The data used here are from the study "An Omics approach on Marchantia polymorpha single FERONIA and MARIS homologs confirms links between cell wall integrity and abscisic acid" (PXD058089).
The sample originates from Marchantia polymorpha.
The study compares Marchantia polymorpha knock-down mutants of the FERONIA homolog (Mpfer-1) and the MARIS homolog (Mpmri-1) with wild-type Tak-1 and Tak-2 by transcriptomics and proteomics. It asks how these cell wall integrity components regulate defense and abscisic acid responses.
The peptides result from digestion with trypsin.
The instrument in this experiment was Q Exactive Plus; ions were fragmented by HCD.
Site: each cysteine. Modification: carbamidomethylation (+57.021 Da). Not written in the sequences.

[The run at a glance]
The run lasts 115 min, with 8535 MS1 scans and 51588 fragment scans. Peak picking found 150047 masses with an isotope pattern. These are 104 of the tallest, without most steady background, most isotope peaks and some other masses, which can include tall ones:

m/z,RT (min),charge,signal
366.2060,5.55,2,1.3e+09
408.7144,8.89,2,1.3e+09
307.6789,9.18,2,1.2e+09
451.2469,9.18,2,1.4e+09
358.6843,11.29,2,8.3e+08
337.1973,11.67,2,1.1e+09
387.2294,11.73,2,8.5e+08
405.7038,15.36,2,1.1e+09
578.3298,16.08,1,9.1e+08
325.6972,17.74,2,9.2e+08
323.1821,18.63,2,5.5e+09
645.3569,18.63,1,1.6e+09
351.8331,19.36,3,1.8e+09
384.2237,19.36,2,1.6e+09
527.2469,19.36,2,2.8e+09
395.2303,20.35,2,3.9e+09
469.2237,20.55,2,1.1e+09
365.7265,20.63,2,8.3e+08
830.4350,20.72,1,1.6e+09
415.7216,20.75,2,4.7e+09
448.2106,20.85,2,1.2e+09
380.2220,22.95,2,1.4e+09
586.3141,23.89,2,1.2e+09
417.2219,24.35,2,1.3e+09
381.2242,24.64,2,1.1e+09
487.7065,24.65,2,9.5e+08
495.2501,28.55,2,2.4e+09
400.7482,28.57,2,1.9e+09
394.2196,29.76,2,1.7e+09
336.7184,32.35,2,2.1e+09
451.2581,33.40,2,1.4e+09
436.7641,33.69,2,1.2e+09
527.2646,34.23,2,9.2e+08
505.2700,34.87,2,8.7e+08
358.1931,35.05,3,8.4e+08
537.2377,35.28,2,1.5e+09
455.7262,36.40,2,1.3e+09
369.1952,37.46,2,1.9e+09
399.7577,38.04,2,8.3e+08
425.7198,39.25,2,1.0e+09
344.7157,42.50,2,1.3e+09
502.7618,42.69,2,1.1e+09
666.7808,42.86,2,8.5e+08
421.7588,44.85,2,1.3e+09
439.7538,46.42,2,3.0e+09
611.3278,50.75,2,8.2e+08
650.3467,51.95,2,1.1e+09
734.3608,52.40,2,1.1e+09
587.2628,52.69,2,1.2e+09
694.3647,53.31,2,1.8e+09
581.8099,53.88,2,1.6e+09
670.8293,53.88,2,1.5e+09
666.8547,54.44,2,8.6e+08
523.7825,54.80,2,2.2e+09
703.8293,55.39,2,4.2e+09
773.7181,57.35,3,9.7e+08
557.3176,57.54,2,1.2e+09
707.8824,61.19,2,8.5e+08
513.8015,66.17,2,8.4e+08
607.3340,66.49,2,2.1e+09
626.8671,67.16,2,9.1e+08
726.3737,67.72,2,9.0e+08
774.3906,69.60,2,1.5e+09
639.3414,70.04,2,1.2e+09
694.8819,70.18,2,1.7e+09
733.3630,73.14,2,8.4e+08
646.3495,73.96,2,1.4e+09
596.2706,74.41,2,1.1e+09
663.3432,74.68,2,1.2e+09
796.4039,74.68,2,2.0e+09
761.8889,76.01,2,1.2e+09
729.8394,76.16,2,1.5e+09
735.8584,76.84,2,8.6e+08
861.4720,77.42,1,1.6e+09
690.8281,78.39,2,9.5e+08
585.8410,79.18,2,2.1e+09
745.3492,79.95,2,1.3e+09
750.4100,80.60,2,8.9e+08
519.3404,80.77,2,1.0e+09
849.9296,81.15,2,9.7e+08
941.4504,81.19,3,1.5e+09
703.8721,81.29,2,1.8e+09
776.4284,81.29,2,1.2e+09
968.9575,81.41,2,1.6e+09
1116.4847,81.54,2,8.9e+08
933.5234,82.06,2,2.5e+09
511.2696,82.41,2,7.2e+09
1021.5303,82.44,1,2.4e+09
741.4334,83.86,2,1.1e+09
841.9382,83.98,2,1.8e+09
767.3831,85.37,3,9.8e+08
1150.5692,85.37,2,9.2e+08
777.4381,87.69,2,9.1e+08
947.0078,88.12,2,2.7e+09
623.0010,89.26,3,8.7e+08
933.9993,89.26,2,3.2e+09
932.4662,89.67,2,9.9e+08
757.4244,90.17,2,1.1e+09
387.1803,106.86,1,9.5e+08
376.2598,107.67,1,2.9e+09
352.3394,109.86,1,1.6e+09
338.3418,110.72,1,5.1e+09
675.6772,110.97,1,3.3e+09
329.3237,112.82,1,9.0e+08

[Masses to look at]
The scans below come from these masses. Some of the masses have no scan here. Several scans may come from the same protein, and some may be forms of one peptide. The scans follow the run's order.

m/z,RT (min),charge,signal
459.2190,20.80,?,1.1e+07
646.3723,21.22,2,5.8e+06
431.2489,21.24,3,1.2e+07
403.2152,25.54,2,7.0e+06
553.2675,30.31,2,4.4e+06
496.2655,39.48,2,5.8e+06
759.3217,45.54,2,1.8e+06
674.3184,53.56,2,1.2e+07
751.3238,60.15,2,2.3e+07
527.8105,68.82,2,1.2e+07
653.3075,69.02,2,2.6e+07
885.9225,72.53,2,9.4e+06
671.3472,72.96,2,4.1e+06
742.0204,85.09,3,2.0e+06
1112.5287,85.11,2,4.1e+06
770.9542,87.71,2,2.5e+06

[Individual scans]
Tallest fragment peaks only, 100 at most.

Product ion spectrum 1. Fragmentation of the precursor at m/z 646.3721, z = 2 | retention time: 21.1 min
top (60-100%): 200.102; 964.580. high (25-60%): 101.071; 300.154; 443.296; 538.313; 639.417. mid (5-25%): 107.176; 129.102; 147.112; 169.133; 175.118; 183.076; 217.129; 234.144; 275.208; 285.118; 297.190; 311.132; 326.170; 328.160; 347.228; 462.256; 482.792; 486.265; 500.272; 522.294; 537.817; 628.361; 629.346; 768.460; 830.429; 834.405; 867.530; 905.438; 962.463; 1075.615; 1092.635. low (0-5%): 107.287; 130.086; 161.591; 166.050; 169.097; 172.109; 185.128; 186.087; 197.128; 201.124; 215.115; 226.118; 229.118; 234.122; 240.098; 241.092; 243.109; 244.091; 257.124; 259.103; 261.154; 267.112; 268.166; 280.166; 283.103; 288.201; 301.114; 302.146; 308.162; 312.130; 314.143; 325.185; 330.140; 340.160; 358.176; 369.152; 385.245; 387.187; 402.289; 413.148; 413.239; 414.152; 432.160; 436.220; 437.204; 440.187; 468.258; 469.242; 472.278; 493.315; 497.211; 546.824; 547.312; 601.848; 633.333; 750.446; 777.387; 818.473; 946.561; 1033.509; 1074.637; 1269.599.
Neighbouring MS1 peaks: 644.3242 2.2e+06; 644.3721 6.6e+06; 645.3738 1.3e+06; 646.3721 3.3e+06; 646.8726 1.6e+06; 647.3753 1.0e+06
Marked peaks: 147.11 (y1 +K); 275.21 (y2 +K); 443.30 (y4 +PA); 639.42 (y6 +PV); 768.46 (y7 +E); 867.53 (y8 +V); 964.58 (y9 +P); 482.79 (y9^2); 1092.64 (y10 +Q); 546.82 (y10^2); 200.10 (b2 +AQ); 328.16 (b3 +Q); 129.10 (y1-H2O); 130.09 (y1-NH3); 750.45 (y7-H2O); 946.56 (y9-H2O); 1074.64 (y10-H2O); 1075.62 (y10-NH3); 537.82 (y10-H2O^2); 538.31 (y10-NH3^2); 601.85 (y11-H2O^2); 183.08 (b2-NH3); 311.13 (b3-NH3); 172.11 (a2); 169.10 (internal PA); 169.13 (internal PV-CO); 197.13 (internal PV); 201.12 (internal VE-CO); 226.12 (internal QP); 229.12 (internal VE); 257.12 (internal QQ); 268.17 (internal VPA); 297.19 (internal PAK); 308.16 (internal PVE-H2O); 325.19 (internal QPV); 326.17 (internal PVE); 493.32 (internal PVPAK); 522.29 (internal PVEPV); 101.07 (imm Q)
Proposed peptide: AQQPVEPVPAKK (high)

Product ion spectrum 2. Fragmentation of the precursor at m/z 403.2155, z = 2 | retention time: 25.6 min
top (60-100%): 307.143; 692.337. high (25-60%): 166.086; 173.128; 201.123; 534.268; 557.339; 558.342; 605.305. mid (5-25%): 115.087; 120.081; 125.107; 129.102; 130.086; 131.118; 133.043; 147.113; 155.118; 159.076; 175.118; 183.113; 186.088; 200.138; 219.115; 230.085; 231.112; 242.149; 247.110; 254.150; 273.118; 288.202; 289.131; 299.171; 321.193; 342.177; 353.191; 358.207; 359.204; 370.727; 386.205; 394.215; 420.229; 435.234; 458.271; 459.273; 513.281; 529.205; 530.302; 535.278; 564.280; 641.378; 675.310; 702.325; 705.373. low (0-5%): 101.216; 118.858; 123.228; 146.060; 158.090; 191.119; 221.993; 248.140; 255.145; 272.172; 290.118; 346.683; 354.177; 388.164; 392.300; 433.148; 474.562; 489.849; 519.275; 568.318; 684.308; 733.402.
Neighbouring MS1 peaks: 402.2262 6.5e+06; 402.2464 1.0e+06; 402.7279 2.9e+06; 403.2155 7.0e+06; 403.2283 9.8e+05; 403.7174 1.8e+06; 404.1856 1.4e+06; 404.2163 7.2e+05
Marked peaks: 147.11 (y1 +K); 307.14 (y2 +C); 420.23 (y3 +I); 534.27 (y4 +N); 605.31 (y5 +A); 692.34 (y6 +S); 201.12 (b2 +LS); 386.21 (b4 +AN); 129.10 (y1-H2O); 130.09 (y1-NH3); 289.13 (y2-H2O); 290.12 (y2-NH3); 675.31 (y6-NH3); 183.11 (b2-H2O); 254.15 (b3-H2O); 173.13 (a2); 358.21 (a4); 394.22 (precursor-H2O^2); 158.09 (internal AN-CO); 159.08 (internal SA); 186.09 (internal AN); 273.12 (internal SAN); 299.17 (internal ANI); 388.16 (internal NIC); 133.04 (imm C(cam))
Proposed peptide: LSANICK (high)

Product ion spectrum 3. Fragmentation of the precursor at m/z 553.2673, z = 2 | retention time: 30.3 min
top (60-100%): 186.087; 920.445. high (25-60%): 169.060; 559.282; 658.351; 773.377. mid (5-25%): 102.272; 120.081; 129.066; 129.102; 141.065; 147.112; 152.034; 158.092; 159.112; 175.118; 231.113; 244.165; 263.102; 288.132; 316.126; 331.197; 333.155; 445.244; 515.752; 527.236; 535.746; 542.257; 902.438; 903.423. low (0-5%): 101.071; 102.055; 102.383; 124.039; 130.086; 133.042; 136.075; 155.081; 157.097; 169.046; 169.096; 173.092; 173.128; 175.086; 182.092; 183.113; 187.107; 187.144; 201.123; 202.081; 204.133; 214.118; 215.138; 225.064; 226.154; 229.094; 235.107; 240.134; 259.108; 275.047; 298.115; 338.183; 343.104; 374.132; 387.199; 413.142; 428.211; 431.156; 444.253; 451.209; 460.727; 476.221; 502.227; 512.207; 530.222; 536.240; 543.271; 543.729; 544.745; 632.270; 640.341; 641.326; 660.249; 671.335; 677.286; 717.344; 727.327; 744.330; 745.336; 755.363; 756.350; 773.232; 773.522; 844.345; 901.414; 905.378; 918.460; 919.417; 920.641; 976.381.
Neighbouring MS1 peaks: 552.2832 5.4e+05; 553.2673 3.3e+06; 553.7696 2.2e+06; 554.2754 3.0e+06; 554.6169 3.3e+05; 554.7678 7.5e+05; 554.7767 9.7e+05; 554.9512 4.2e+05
Marked peaks: 147.11 (y1 +K); 244.17 (y2 +P); 331.20 (y3 +S); 445.24 (y4 +N); 559.28 (y5 +N); 658.35 (y6 +V); 773.38 (y7 +D); 920.45 (y8 +F); 460.73 (y8^2); 186.09 (b2 +GQ); 333.16 (b3 +F); 129.10 (y1-H2O); 130.09 (y1-NH3); 226.15 (y2-H2O); 428.21 (y4-NH3); 542.26 (y5-NH3); 640.34 (y6-H2O); 641.33 (y6-NH3); 755.36 (y7-H2O); 756.35 (y7-NH3); 902.44 (y8-H2O); 903.42 (y8-NH3); 515.75 (y9-H2O^2); 169.06 (b2-NH3); 316.13 (b3-NH3); 431.16 (b4-NH3); 530.22 (b5-NH3); 158.09 (a2); 202.08 (internal NS); 214.12 (internal VN); 229.09 (internal NN); 235.11 (internal FD-CO); 263.10 (internal FD); 101.07 (imm Q); 120.08 (imm F)
Proposed peptide: GQFDVNNSPK (high)

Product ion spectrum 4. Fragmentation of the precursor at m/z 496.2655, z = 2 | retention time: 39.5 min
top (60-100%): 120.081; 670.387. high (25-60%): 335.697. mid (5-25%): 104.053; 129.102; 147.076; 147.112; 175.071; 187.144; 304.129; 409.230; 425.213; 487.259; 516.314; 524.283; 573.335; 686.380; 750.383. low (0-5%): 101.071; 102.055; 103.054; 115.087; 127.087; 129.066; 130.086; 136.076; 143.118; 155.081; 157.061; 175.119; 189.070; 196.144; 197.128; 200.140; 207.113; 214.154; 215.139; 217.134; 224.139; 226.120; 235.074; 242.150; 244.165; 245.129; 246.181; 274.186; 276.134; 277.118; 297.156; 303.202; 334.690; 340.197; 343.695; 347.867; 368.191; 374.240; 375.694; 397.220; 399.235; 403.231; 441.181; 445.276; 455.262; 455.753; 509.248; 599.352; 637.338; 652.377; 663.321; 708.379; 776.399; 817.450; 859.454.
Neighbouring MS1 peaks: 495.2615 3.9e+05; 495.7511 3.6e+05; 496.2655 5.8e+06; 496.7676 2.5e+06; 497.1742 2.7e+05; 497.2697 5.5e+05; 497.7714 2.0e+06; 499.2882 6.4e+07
Marked peaks: 175.12 (y1 +R); 274.19 (y2 +V); 403.23 (y3 +E); 516.31 (y4 +I); 750.38 (y6 +SM[Oxidation]); 375.69 (y6^2); 242.15 (b2 +QI); 599.35 (y5-CH4SO); 686.38 (y6-CH4SO); 343.70 (y6-CH4SO^2); 224.14 (b2-H2O); 101.07 (a1); 214.15 (a2); 487.26 (precursor-H2O^2); 102.06 (imm E); 104.05 (imm M)
Proposed peptide: QISM[Oxidation]IEVR (medium)

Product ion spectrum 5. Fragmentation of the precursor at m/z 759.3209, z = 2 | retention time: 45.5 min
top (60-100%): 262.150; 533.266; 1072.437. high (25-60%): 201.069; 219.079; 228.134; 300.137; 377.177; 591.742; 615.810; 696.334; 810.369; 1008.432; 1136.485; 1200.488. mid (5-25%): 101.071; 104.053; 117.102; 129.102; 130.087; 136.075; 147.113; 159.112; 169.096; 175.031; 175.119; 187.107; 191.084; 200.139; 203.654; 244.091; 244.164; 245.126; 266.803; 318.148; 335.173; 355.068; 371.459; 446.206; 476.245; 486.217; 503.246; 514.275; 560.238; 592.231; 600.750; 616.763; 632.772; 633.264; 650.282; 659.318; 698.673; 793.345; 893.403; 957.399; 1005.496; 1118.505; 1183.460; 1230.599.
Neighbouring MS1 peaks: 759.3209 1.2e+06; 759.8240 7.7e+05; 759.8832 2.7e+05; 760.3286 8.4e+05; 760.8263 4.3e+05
Marked peaks: 175.12 (y1 +R); 262.15 (y2 +S); 377.18 (y3 +D); 476.25 (y4 +V); 533.27 (y5 +G); 696.33 (y6 +Y); 810.37 (y7 +N); 957.40 (y8 +M[Oxidation]); 1072.44 (y9 +D); 1200.49 (y10 +Q); 600.75 (y10^2); 650.28 (y11^2 +V); 219.08 (b2 +MS); 318.15 (b3 +V); 446.21 (b4 +Q); 245.13 (y2-NH3); 793.35 (y7-NH3); 893.40 (y8-CH4SO); 1008.43 (y9-CH4SO); 1136.49 (y10-CH4SO); 1183.46 (y10-NH3); 591.74 (y10-H2O^2); 592.23 (y10-NH3^2); 201.07 (b2-H2O); 300.14 (b3-H2O); 191.08 (a2); 159.11 (internal SV-CO); 169.10 (internal SV-H2O); 187.11 (internal SV); 200.14 (internal VQ-CO); 228.13 (internal VQ); 244.09 (internal QD); 101.07 (imm Q); 104.05 (imm M); 136.08 (imm Y)
Proposed peptide: MSVQDM[Oxidation]NYGVDSR (high)

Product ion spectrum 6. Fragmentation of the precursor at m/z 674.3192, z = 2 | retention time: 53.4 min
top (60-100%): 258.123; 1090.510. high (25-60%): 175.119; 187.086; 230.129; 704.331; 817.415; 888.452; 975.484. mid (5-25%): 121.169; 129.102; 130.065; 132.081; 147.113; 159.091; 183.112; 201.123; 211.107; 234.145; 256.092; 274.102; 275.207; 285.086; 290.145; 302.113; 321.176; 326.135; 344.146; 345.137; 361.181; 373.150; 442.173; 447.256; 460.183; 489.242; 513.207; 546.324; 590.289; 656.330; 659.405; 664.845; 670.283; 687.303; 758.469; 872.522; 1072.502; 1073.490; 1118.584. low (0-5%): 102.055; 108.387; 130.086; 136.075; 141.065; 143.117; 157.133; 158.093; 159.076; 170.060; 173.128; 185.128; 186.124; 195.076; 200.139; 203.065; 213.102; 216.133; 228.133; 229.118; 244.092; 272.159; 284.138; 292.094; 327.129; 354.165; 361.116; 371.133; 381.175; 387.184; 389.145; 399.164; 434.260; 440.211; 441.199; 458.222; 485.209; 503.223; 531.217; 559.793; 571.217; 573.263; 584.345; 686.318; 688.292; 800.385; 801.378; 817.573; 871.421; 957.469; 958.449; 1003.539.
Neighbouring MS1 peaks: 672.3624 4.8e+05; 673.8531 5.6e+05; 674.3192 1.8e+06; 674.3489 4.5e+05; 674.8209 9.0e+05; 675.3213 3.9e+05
Marked peaks: 175.12 (y1 +R); 290.15 (y2 +D); 361.18 (y3 +A); 489.24 (y4 +Q); 590.29 (y5 +T); 704.33 (y6 +N); 817.42 (y7 +L); 888.45 (y8 +A); 975.48 (y9 +S); 1090.51 (y10 +D); 258.12 (b2 +AW); 373.15 (b3 +D); 460.18 (b4 +S); 531.22 (b5 +A); 158.09 (y1-NH3); 573.26 (y5-NH3); 686.32 (y6-H2O); 687.30 (y6-NH3); 800.39 (y7-NH3); 871.42 (y8-NH3); 957.47 (y9-H2O); 958.45 (y9-NH3); 1072.50 (y10-H2O); 1073.49 (y10-NH3); 442.17 (b4-H2O); 513.21 (b5-H2O); 230.13 (a2); 503.22 (a5); 141.07 (internal SA-H2O); 157.13 (internal AL-CO); 159.08 (internal SA); 185.13 (internal AL); 200.14 (internal LN-CO); 203.07 (internal DS); 228.13 (internal LN); 256.09 (internal DSA-H2O); 272.16 (internal SAL); 274.10 (internal DSA); 302.11 (internal WD); 371.13 (internal WDS-H2O); 387.18 (internal DSAL); 389.15 (internal WDS); 159.09 (imm W)
Proposed peptide: AWDSALNTQADR (high)

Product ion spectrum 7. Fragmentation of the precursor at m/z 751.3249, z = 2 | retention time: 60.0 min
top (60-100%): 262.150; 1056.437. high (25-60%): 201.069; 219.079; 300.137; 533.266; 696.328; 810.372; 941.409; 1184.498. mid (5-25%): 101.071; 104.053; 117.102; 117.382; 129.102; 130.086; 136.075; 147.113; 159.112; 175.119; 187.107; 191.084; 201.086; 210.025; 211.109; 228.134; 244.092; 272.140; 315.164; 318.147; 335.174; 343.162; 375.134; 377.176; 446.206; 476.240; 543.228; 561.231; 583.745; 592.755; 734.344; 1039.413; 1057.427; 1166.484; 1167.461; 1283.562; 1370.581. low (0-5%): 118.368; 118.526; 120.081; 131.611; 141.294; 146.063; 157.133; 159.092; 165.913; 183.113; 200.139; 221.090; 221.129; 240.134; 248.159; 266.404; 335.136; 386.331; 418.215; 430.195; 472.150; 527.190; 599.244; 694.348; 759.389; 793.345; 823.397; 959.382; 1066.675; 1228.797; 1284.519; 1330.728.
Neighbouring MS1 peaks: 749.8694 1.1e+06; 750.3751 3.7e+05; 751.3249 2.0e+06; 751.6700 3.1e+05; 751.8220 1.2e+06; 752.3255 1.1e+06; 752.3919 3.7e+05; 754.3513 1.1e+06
Relative to scan 5, the neutral mass is about 15.99 Da lighter. Recurring here: scan 5's b4, y1, y2, y3, y4, y5, y6 and y7. Shifted by that mass, divided by the ion's charge: scan 5's y8 to 941.41, y9 to 1056.44, y10 to 1184.50, y10^2 to 592.76.
Marked peaks: 175.12 (y1 +R); 262.15 (y2 +S); 377.18 (y3 +D); 476.24 (y4 +V); 533.27 (y5 +G); 696.33 (y6 +Y); 810.37 (y7 +N); 941.41 (y8 +M); 1056.44 (y9 +D); 1184.50 (y10 +Q); 592.76 (y10^2); 1283.56 (y11 +V); 219.08 (b2 +MS); 318.15 (b3 +V); 446.21 (b4 +Q); 561.23 (b5 +D); 793.35 (y7-NH3); 1039.41 (y9-NH3); 1166.48 (y10-H2O); 1167.46 (y10-NH3); 583.75 (y10-H2O^2); 201.07 (b2-H2O); 300.14 (b3-H2O); 191.08 (a2); 159.11 (internal SV-CO); 187.11 (internal SV); 200.14 (internal VQ-CO); 221.09 (internal YG); 228.13 (internal VQ); 244.09 (internal QD); 315.16 (internal SVQ); 335.14 (internal NYG); 343.16 (internal VQD); 375.13 (internal QDM); 430.20 (internal SVQD); 101.07 (imm Q); 104.05 (imm M); 136.08 (imm Y)
Proposed peptide: MSVQDMNYGVDSR (high)

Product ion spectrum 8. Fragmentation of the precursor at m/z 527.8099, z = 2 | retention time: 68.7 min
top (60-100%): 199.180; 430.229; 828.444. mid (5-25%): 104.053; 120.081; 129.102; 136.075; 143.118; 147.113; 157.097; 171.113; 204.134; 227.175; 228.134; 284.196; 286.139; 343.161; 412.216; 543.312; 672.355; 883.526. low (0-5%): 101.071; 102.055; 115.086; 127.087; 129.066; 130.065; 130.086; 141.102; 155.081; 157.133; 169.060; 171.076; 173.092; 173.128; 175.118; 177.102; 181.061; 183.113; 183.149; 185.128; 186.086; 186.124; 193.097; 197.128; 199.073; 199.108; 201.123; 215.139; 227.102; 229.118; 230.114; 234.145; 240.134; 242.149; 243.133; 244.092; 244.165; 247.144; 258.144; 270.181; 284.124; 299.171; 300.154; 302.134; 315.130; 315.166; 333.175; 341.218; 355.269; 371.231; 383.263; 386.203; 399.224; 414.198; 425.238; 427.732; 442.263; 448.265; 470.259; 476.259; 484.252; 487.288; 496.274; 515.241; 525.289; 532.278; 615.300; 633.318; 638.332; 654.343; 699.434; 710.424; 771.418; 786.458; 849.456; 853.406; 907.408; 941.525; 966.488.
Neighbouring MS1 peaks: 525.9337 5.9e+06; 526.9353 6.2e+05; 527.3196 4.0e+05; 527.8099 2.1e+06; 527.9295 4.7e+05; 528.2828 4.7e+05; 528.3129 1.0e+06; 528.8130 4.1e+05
Marked peaks: 147.11 (y1 +K); 204.13 (y2 +G); 333.18 (y3 +E); 430.23 (y4 +P); 543.31 (y5 +I); 672.36 (y6 +E); 771.42 (y7 +V); 828.44 (y8 +G); 941.53 (y9 +I); 227.18 (b2 +LI); 284.20 (b3 +G); 383.26 (b4 +V); 129.10 (y1-H2O); 130.09 (y1-NH3); 186.12 (y2-H2O); 315.17 (y3-H2O); 412.22 (y4-H2O); 654.34 (y6-H2O); 199.18 (a2); 355.27 (a4); 143.12 (internal IG-CO); 157.10 (internal GV); 171.11 (internal IG); 199.11 (internal PE-CO); 201.12 (internal VE-CO); 215.14 (internal EI-CO); 227.10 (internal PE); 229.12 (internal VE); 243.13 (internal EI); 270.18 (internal IGV); 284.12 (internal PEG); 286.14 (internal GVE); 399.22 (internal IGVE); 102.06 (imm E)
Proposed peptide: LIGVEIPEGK (high)

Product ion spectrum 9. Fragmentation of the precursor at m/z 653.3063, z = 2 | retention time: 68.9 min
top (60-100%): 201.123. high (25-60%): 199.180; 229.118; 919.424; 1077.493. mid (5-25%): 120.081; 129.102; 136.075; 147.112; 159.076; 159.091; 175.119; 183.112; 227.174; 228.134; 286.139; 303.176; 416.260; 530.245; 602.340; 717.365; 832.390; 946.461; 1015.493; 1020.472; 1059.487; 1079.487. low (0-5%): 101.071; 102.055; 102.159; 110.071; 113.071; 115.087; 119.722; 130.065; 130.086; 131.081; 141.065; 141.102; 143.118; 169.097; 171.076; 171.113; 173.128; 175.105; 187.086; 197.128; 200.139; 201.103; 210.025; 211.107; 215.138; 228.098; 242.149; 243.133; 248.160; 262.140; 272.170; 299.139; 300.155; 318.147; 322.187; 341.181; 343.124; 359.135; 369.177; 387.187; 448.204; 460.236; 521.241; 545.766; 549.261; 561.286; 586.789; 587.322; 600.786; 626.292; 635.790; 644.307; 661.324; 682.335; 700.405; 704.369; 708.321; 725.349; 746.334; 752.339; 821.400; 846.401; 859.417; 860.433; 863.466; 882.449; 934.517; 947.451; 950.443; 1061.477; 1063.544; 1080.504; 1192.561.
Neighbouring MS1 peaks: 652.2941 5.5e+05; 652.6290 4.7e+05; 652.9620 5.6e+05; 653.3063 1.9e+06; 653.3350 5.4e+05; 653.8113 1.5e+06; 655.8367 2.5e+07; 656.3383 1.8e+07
Marked peaks: 175.12 (y1 +R); 303.18 (y2 +Q); 416.26 (y3 +I); 602.34 (y4 +W); 717.37 (y5 +D); 832.39 (y6 +D); 919.42 (y7 +S); 1020.47 (y8 +T); 1077.49 (y9 +G); 229.12 (b2 +DL); 286.14 (b3 +G); 387.19 (b4 +T); 1059.49 (y9-H2O); 530.25 (y9-H2O^2); 586.79 (y10-H2O^2); 211.11 (b2-H2O); 369.18 (b4-H2O); 201.12 (a2); 131.08 (internal GT-CO); 141.07 (internal GT-H2O); 143.12 (internal LG-CO); 159.08 (internal GT); 171.11 (internal LG); 242.15 (internal IQ); 101.07 (imm Q); 159.09 (imm W)
Proposed peptide: DLGTSDDWIQR (high)

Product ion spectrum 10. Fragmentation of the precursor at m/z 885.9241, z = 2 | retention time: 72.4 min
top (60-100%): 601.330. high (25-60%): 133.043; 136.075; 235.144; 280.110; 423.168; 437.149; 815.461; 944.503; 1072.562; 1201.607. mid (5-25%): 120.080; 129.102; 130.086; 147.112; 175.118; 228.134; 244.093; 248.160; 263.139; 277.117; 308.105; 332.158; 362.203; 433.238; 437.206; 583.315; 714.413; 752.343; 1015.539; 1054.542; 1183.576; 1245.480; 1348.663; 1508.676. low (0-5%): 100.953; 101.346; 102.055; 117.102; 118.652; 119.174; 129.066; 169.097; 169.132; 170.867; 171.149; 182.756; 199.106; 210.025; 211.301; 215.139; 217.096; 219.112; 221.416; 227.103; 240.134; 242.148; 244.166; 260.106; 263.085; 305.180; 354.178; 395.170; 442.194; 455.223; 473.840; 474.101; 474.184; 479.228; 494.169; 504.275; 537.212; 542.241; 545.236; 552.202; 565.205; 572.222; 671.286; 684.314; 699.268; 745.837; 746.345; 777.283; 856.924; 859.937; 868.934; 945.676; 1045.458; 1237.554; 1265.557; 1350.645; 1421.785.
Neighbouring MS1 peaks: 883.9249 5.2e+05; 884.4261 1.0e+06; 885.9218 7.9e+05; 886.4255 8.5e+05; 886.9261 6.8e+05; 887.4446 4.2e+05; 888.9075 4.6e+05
Marked peaks: 147.11 (y1 +K); 248.16 (y2 +T); 305.18 (y3 +G); 362.20 (y4 +G); 433.24 (y5 +A); 504.28 (y6 +A); 601.33 (y7 +P); 714.41 (y8 +L); 815.46 (y9 +T); 944.50 (y10 +E); 1015.54 (y11 +A); 1072.56 (y12 +G); 1201.61 (y13 +E); 1348.66 (y14 +F); 263.14 (b2 +YV); 423.17 (b3 +C); 129.10 (y1-H2O); 130.09 (y1-NH3); 583.32 (y7-H2O); 1054.54 (y12-H2O); 746.35 (y15-NH3^2); 235.14 (a2); 395.17 (a3); 129.07 (internal GA); 169.10 (internal PA); 215.14 (internal TL); 240.13 (internal PAA); 260.11 (internal VC); 277.12 (internal FE); 280.11 (internal CF-CO); 308.11 (internal CF); 354.18 (internal PAAGG); 437.15 (internal CFE); 455.22 (internal PAAGGT); 494.17 (internal CFEG); 102.06 (imm E); 120.08 (imm F); 133.04 (imm C(cam)); 136.08 (imm Y)
Proposed peptide: YVCFEGAETLPAAGGTK (high)

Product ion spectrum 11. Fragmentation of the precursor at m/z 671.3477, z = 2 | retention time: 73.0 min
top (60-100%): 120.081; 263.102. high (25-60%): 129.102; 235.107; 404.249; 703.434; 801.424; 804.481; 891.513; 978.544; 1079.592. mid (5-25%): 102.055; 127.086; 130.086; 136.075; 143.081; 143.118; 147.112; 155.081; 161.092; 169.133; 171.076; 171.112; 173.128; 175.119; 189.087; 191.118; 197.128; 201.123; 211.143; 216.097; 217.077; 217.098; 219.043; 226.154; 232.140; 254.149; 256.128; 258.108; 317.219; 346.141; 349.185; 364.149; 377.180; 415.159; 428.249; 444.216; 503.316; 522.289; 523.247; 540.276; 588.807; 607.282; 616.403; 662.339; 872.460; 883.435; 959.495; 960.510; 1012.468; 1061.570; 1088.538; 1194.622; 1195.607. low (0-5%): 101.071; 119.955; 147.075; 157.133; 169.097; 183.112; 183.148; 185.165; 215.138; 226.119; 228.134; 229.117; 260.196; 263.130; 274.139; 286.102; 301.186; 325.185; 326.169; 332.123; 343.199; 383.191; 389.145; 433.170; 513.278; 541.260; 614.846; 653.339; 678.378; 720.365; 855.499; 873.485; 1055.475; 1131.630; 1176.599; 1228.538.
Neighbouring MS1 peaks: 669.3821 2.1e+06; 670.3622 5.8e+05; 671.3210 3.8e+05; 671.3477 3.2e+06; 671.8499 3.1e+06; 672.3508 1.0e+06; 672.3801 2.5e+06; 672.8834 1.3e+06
Marked peaks: 175.12 (y1 +R); 232.14 (y2 +G); 444.22 (y4 +PN[Deamidated]); 801.42 (y7 +PFL); 872.46 (y8 +A); 959.50 (y9 +S); 1088.54 (y10 +E); 155.08 (b2 +GP); 254.15 (b3 +V); 383.19 (b4 +E); 541.26 (b6 +SA); 540.28 (y5-NH3); 523.25 (b6-H2O); 127.09 (a2); 226.15 (a3); 662.34 (precursor-H2O^2); 256.13 (internal SAP); 326.17 (internal PVE); 102.06 (imm E); 120.08 (imm F)
Proposed peptide: GPVESAPFLPN[Deamidated]GR (fairly high)

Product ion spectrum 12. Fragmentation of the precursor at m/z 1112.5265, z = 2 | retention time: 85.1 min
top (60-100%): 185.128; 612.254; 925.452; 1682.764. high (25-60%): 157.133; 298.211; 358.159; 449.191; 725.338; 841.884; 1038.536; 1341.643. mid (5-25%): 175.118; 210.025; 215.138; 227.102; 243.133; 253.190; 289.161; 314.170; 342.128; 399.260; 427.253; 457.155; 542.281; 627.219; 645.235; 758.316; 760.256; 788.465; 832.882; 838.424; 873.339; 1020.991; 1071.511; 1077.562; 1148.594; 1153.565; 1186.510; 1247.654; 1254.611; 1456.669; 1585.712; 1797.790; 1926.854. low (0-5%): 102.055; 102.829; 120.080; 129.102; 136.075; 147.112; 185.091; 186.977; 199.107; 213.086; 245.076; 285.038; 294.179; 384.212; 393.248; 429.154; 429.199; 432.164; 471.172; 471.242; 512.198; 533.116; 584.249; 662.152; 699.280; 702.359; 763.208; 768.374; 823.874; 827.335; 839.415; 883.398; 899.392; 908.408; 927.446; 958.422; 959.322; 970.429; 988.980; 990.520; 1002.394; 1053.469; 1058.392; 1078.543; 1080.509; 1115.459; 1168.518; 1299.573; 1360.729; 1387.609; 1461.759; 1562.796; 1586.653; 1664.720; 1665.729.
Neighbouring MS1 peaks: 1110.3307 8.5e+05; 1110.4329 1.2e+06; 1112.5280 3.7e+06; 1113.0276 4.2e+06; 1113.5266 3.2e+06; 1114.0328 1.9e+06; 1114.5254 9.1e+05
Marked peaks: 175.12 (y1 +R); 289.16 (y2 +N); 449.19 (y3 +C); 612.25 (y4 +Y); 725.34 (y5 +I); 838.42 (y6 +L); 925.45 (y7 +S); 1038.54 (y8 +I); 1153.57 (y9 +D); 1254.61 (y10 +T); 1341.64 (y11 +S); 1456.67 (y12 +D); 1585.71 (y13 +E); 1682.76 (y14 +P); 841.88 (y14^2); 1797.79 (y15 +D); 899.39 (y15^2); 185.13 (b2 +AI); 298.21 (b3 +L); 427.25 (b4 +E); 542.28 (b5 +D); 768.37 (b7 +PE); 883.40 (b8 +D); 970.43 (b9 +S); 1186.51 (b11 +TD); 432.16 (y3-NH3); 1665.73 (y14-NH3); 832.88 (y14-H2O^2); 1053.47 (b10-H2O); 157.13 (a2); 399.26 (a4); 185.09 (internal DP-CO); 199.11 (internal PE-CO); 213.09 (internal DP); 215.14 (internal LE-CO); 227.10 (internal PE); 243.13 (internal LE); 245.08 (internal ED); 342.13 (internal EDP); 358.16 (internal LED); 457.16 (internal DPED); 471.17 (internal EDPE); 471.24 (internal ILED); 645.24 (internal PEDSTD); 102.06 (imm E); 136.08 (imm Y)
Proposed peptide: AILEDPEDSTDISLIYCNR (high)

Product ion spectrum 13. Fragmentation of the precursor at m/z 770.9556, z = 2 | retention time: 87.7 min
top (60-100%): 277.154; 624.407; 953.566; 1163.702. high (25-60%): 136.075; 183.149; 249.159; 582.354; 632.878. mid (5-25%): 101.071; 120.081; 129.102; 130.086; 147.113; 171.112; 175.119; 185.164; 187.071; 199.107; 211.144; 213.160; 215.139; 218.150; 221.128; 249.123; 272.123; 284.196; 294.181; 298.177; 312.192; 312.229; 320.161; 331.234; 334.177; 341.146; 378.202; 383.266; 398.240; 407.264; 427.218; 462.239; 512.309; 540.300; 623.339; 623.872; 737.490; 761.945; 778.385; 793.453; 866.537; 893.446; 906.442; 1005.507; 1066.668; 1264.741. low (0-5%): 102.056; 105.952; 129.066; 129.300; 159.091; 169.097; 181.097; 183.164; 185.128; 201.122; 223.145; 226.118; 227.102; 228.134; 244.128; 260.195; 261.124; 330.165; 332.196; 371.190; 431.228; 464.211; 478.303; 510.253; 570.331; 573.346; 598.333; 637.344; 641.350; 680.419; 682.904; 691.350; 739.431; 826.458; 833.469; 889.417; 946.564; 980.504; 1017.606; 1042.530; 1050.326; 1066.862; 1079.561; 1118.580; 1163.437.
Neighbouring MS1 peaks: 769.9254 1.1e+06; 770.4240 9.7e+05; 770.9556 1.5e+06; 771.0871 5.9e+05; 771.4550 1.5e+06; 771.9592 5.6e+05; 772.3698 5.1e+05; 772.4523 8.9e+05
Marked peaks: 147.11 (y1 +K); 218.15 (y2 +A); 331.23 (y3 +L); 624.41 (y6 +PPV); 737.49 (y7 +L); 866.54 (y8 +E); 953.57 (y9 +S); 1163.70 (y11 +PI); 582.35 (y11^2); 1264.74 (y12 +T); 632.88 (y12^2); 277.15 (b2 +YL); 378.20 (b3 +T); 129.10 (y1-H2O); 130.09 (y1-NH3); 201.12 (y2-NH3); 573.35 (y11-H2O^2); 623.87 (y12-H2O^2); 680.42 (y13-H2O^2); 570.33 (b5-H2O); 249.16 (a2); 761.95 (precursor-H2O^2); 171.11 (internal TP-CO); 181.10 (internal TP-H2O); 183.15 (internal PI-CO); 185.13 (internal LA); 185.16 (internal VL-CO); 199.11 (internal TP); 211.14 (internal PI); 213.16 (internal VL); 215.14 (internal LT); 284.20 (internal VLA); 294.18 (internal PPV); 298.18 (internal PIS); 312.19 (internal LTP); 330.17 (internal ISE); 407.26 (internal LPPV); 427.22 (internal PISE); 478.30 (internal PPVLA); 540.30 (internal PISEL); 102.06 (imm E); 136.08 (imm Y)
Proposed peptide: YLTPISELPPVLAK (high)

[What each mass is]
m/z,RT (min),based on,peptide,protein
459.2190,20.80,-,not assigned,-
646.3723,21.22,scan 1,AQQPVEPVPAKK,Nitrate reductase (A0A2R6XC86)
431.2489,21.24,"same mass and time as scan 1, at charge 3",AQQPVEPVPAKK,Nitrate reductase (A0A2R6XC86)
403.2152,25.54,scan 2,LSANICK,Nitrate reductase (A0A2R6XC86)
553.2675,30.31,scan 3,GQFDVNNSPK,Nitrate reductase (A0A2R6XC86)
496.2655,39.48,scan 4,QISM[Oxidation]IEVR (uncertain),"Nitrate reductase (A0A2R6XC86), if the peptide is right"
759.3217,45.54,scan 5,MSVQDM[Oxidation]NYGVDSR,Nitrate reductase (A0A2R6XC86)
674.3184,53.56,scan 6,AWDSALNTQADR,Nitrate reductase (A0A2R6XC86)
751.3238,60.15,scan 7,MSVQDMNYGVDSR,Nitrate reductase (A0A2R6XC86)
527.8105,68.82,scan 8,LIGVEIPEGK,FAD-dependent oxidoreductase domain-containing protein 1 (A0AAF6BD13)
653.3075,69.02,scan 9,DLGTSDDWIQR,Nitrate reductase (A0A2R6XC86)
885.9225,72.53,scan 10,YVCFEGAETLPAAGGTK,Nitrate reductase (A0A2R6XC86)
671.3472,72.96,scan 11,GPVESAPFLPN[Deamidated]GR,FAD-dependent oxidoreductase domain-containing protein 1 (A0AAF6BD13)
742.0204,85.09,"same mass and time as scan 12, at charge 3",AILEDPEDSTDISLIYCNR,Nitrate reductase (A0A2R6XC86)
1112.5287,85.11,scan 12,AILEDPEDSTDISLIYCNR,Nitrate reductase (A0A2R6XC86)
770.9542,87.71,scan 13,YLTPISELPPVLAK,Nitrate reductase (A0A2R6XC86)

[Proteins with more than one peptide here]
- Scans 1, 2, 3, 5, 6, 7, 9, 10, 12 and 13: 9 peptides of Nitrate reductase (MARPO_0023s0052, A0A2R6XC86). These scans cover residues 170-193, 329-345, 537-548, 605-616, 733-746, 766-772, 866-875 and 898-916 of its 1005 residues. Scan 4 may belong here too.
- Scans 8 and 11: 2 peptides of FAD-dependent oxidoreductase domain-containing protein 1 (Mp_4g23590, A0AAF6BD13). These scans cover residues 256-265 and 454-466 of its 472 residues.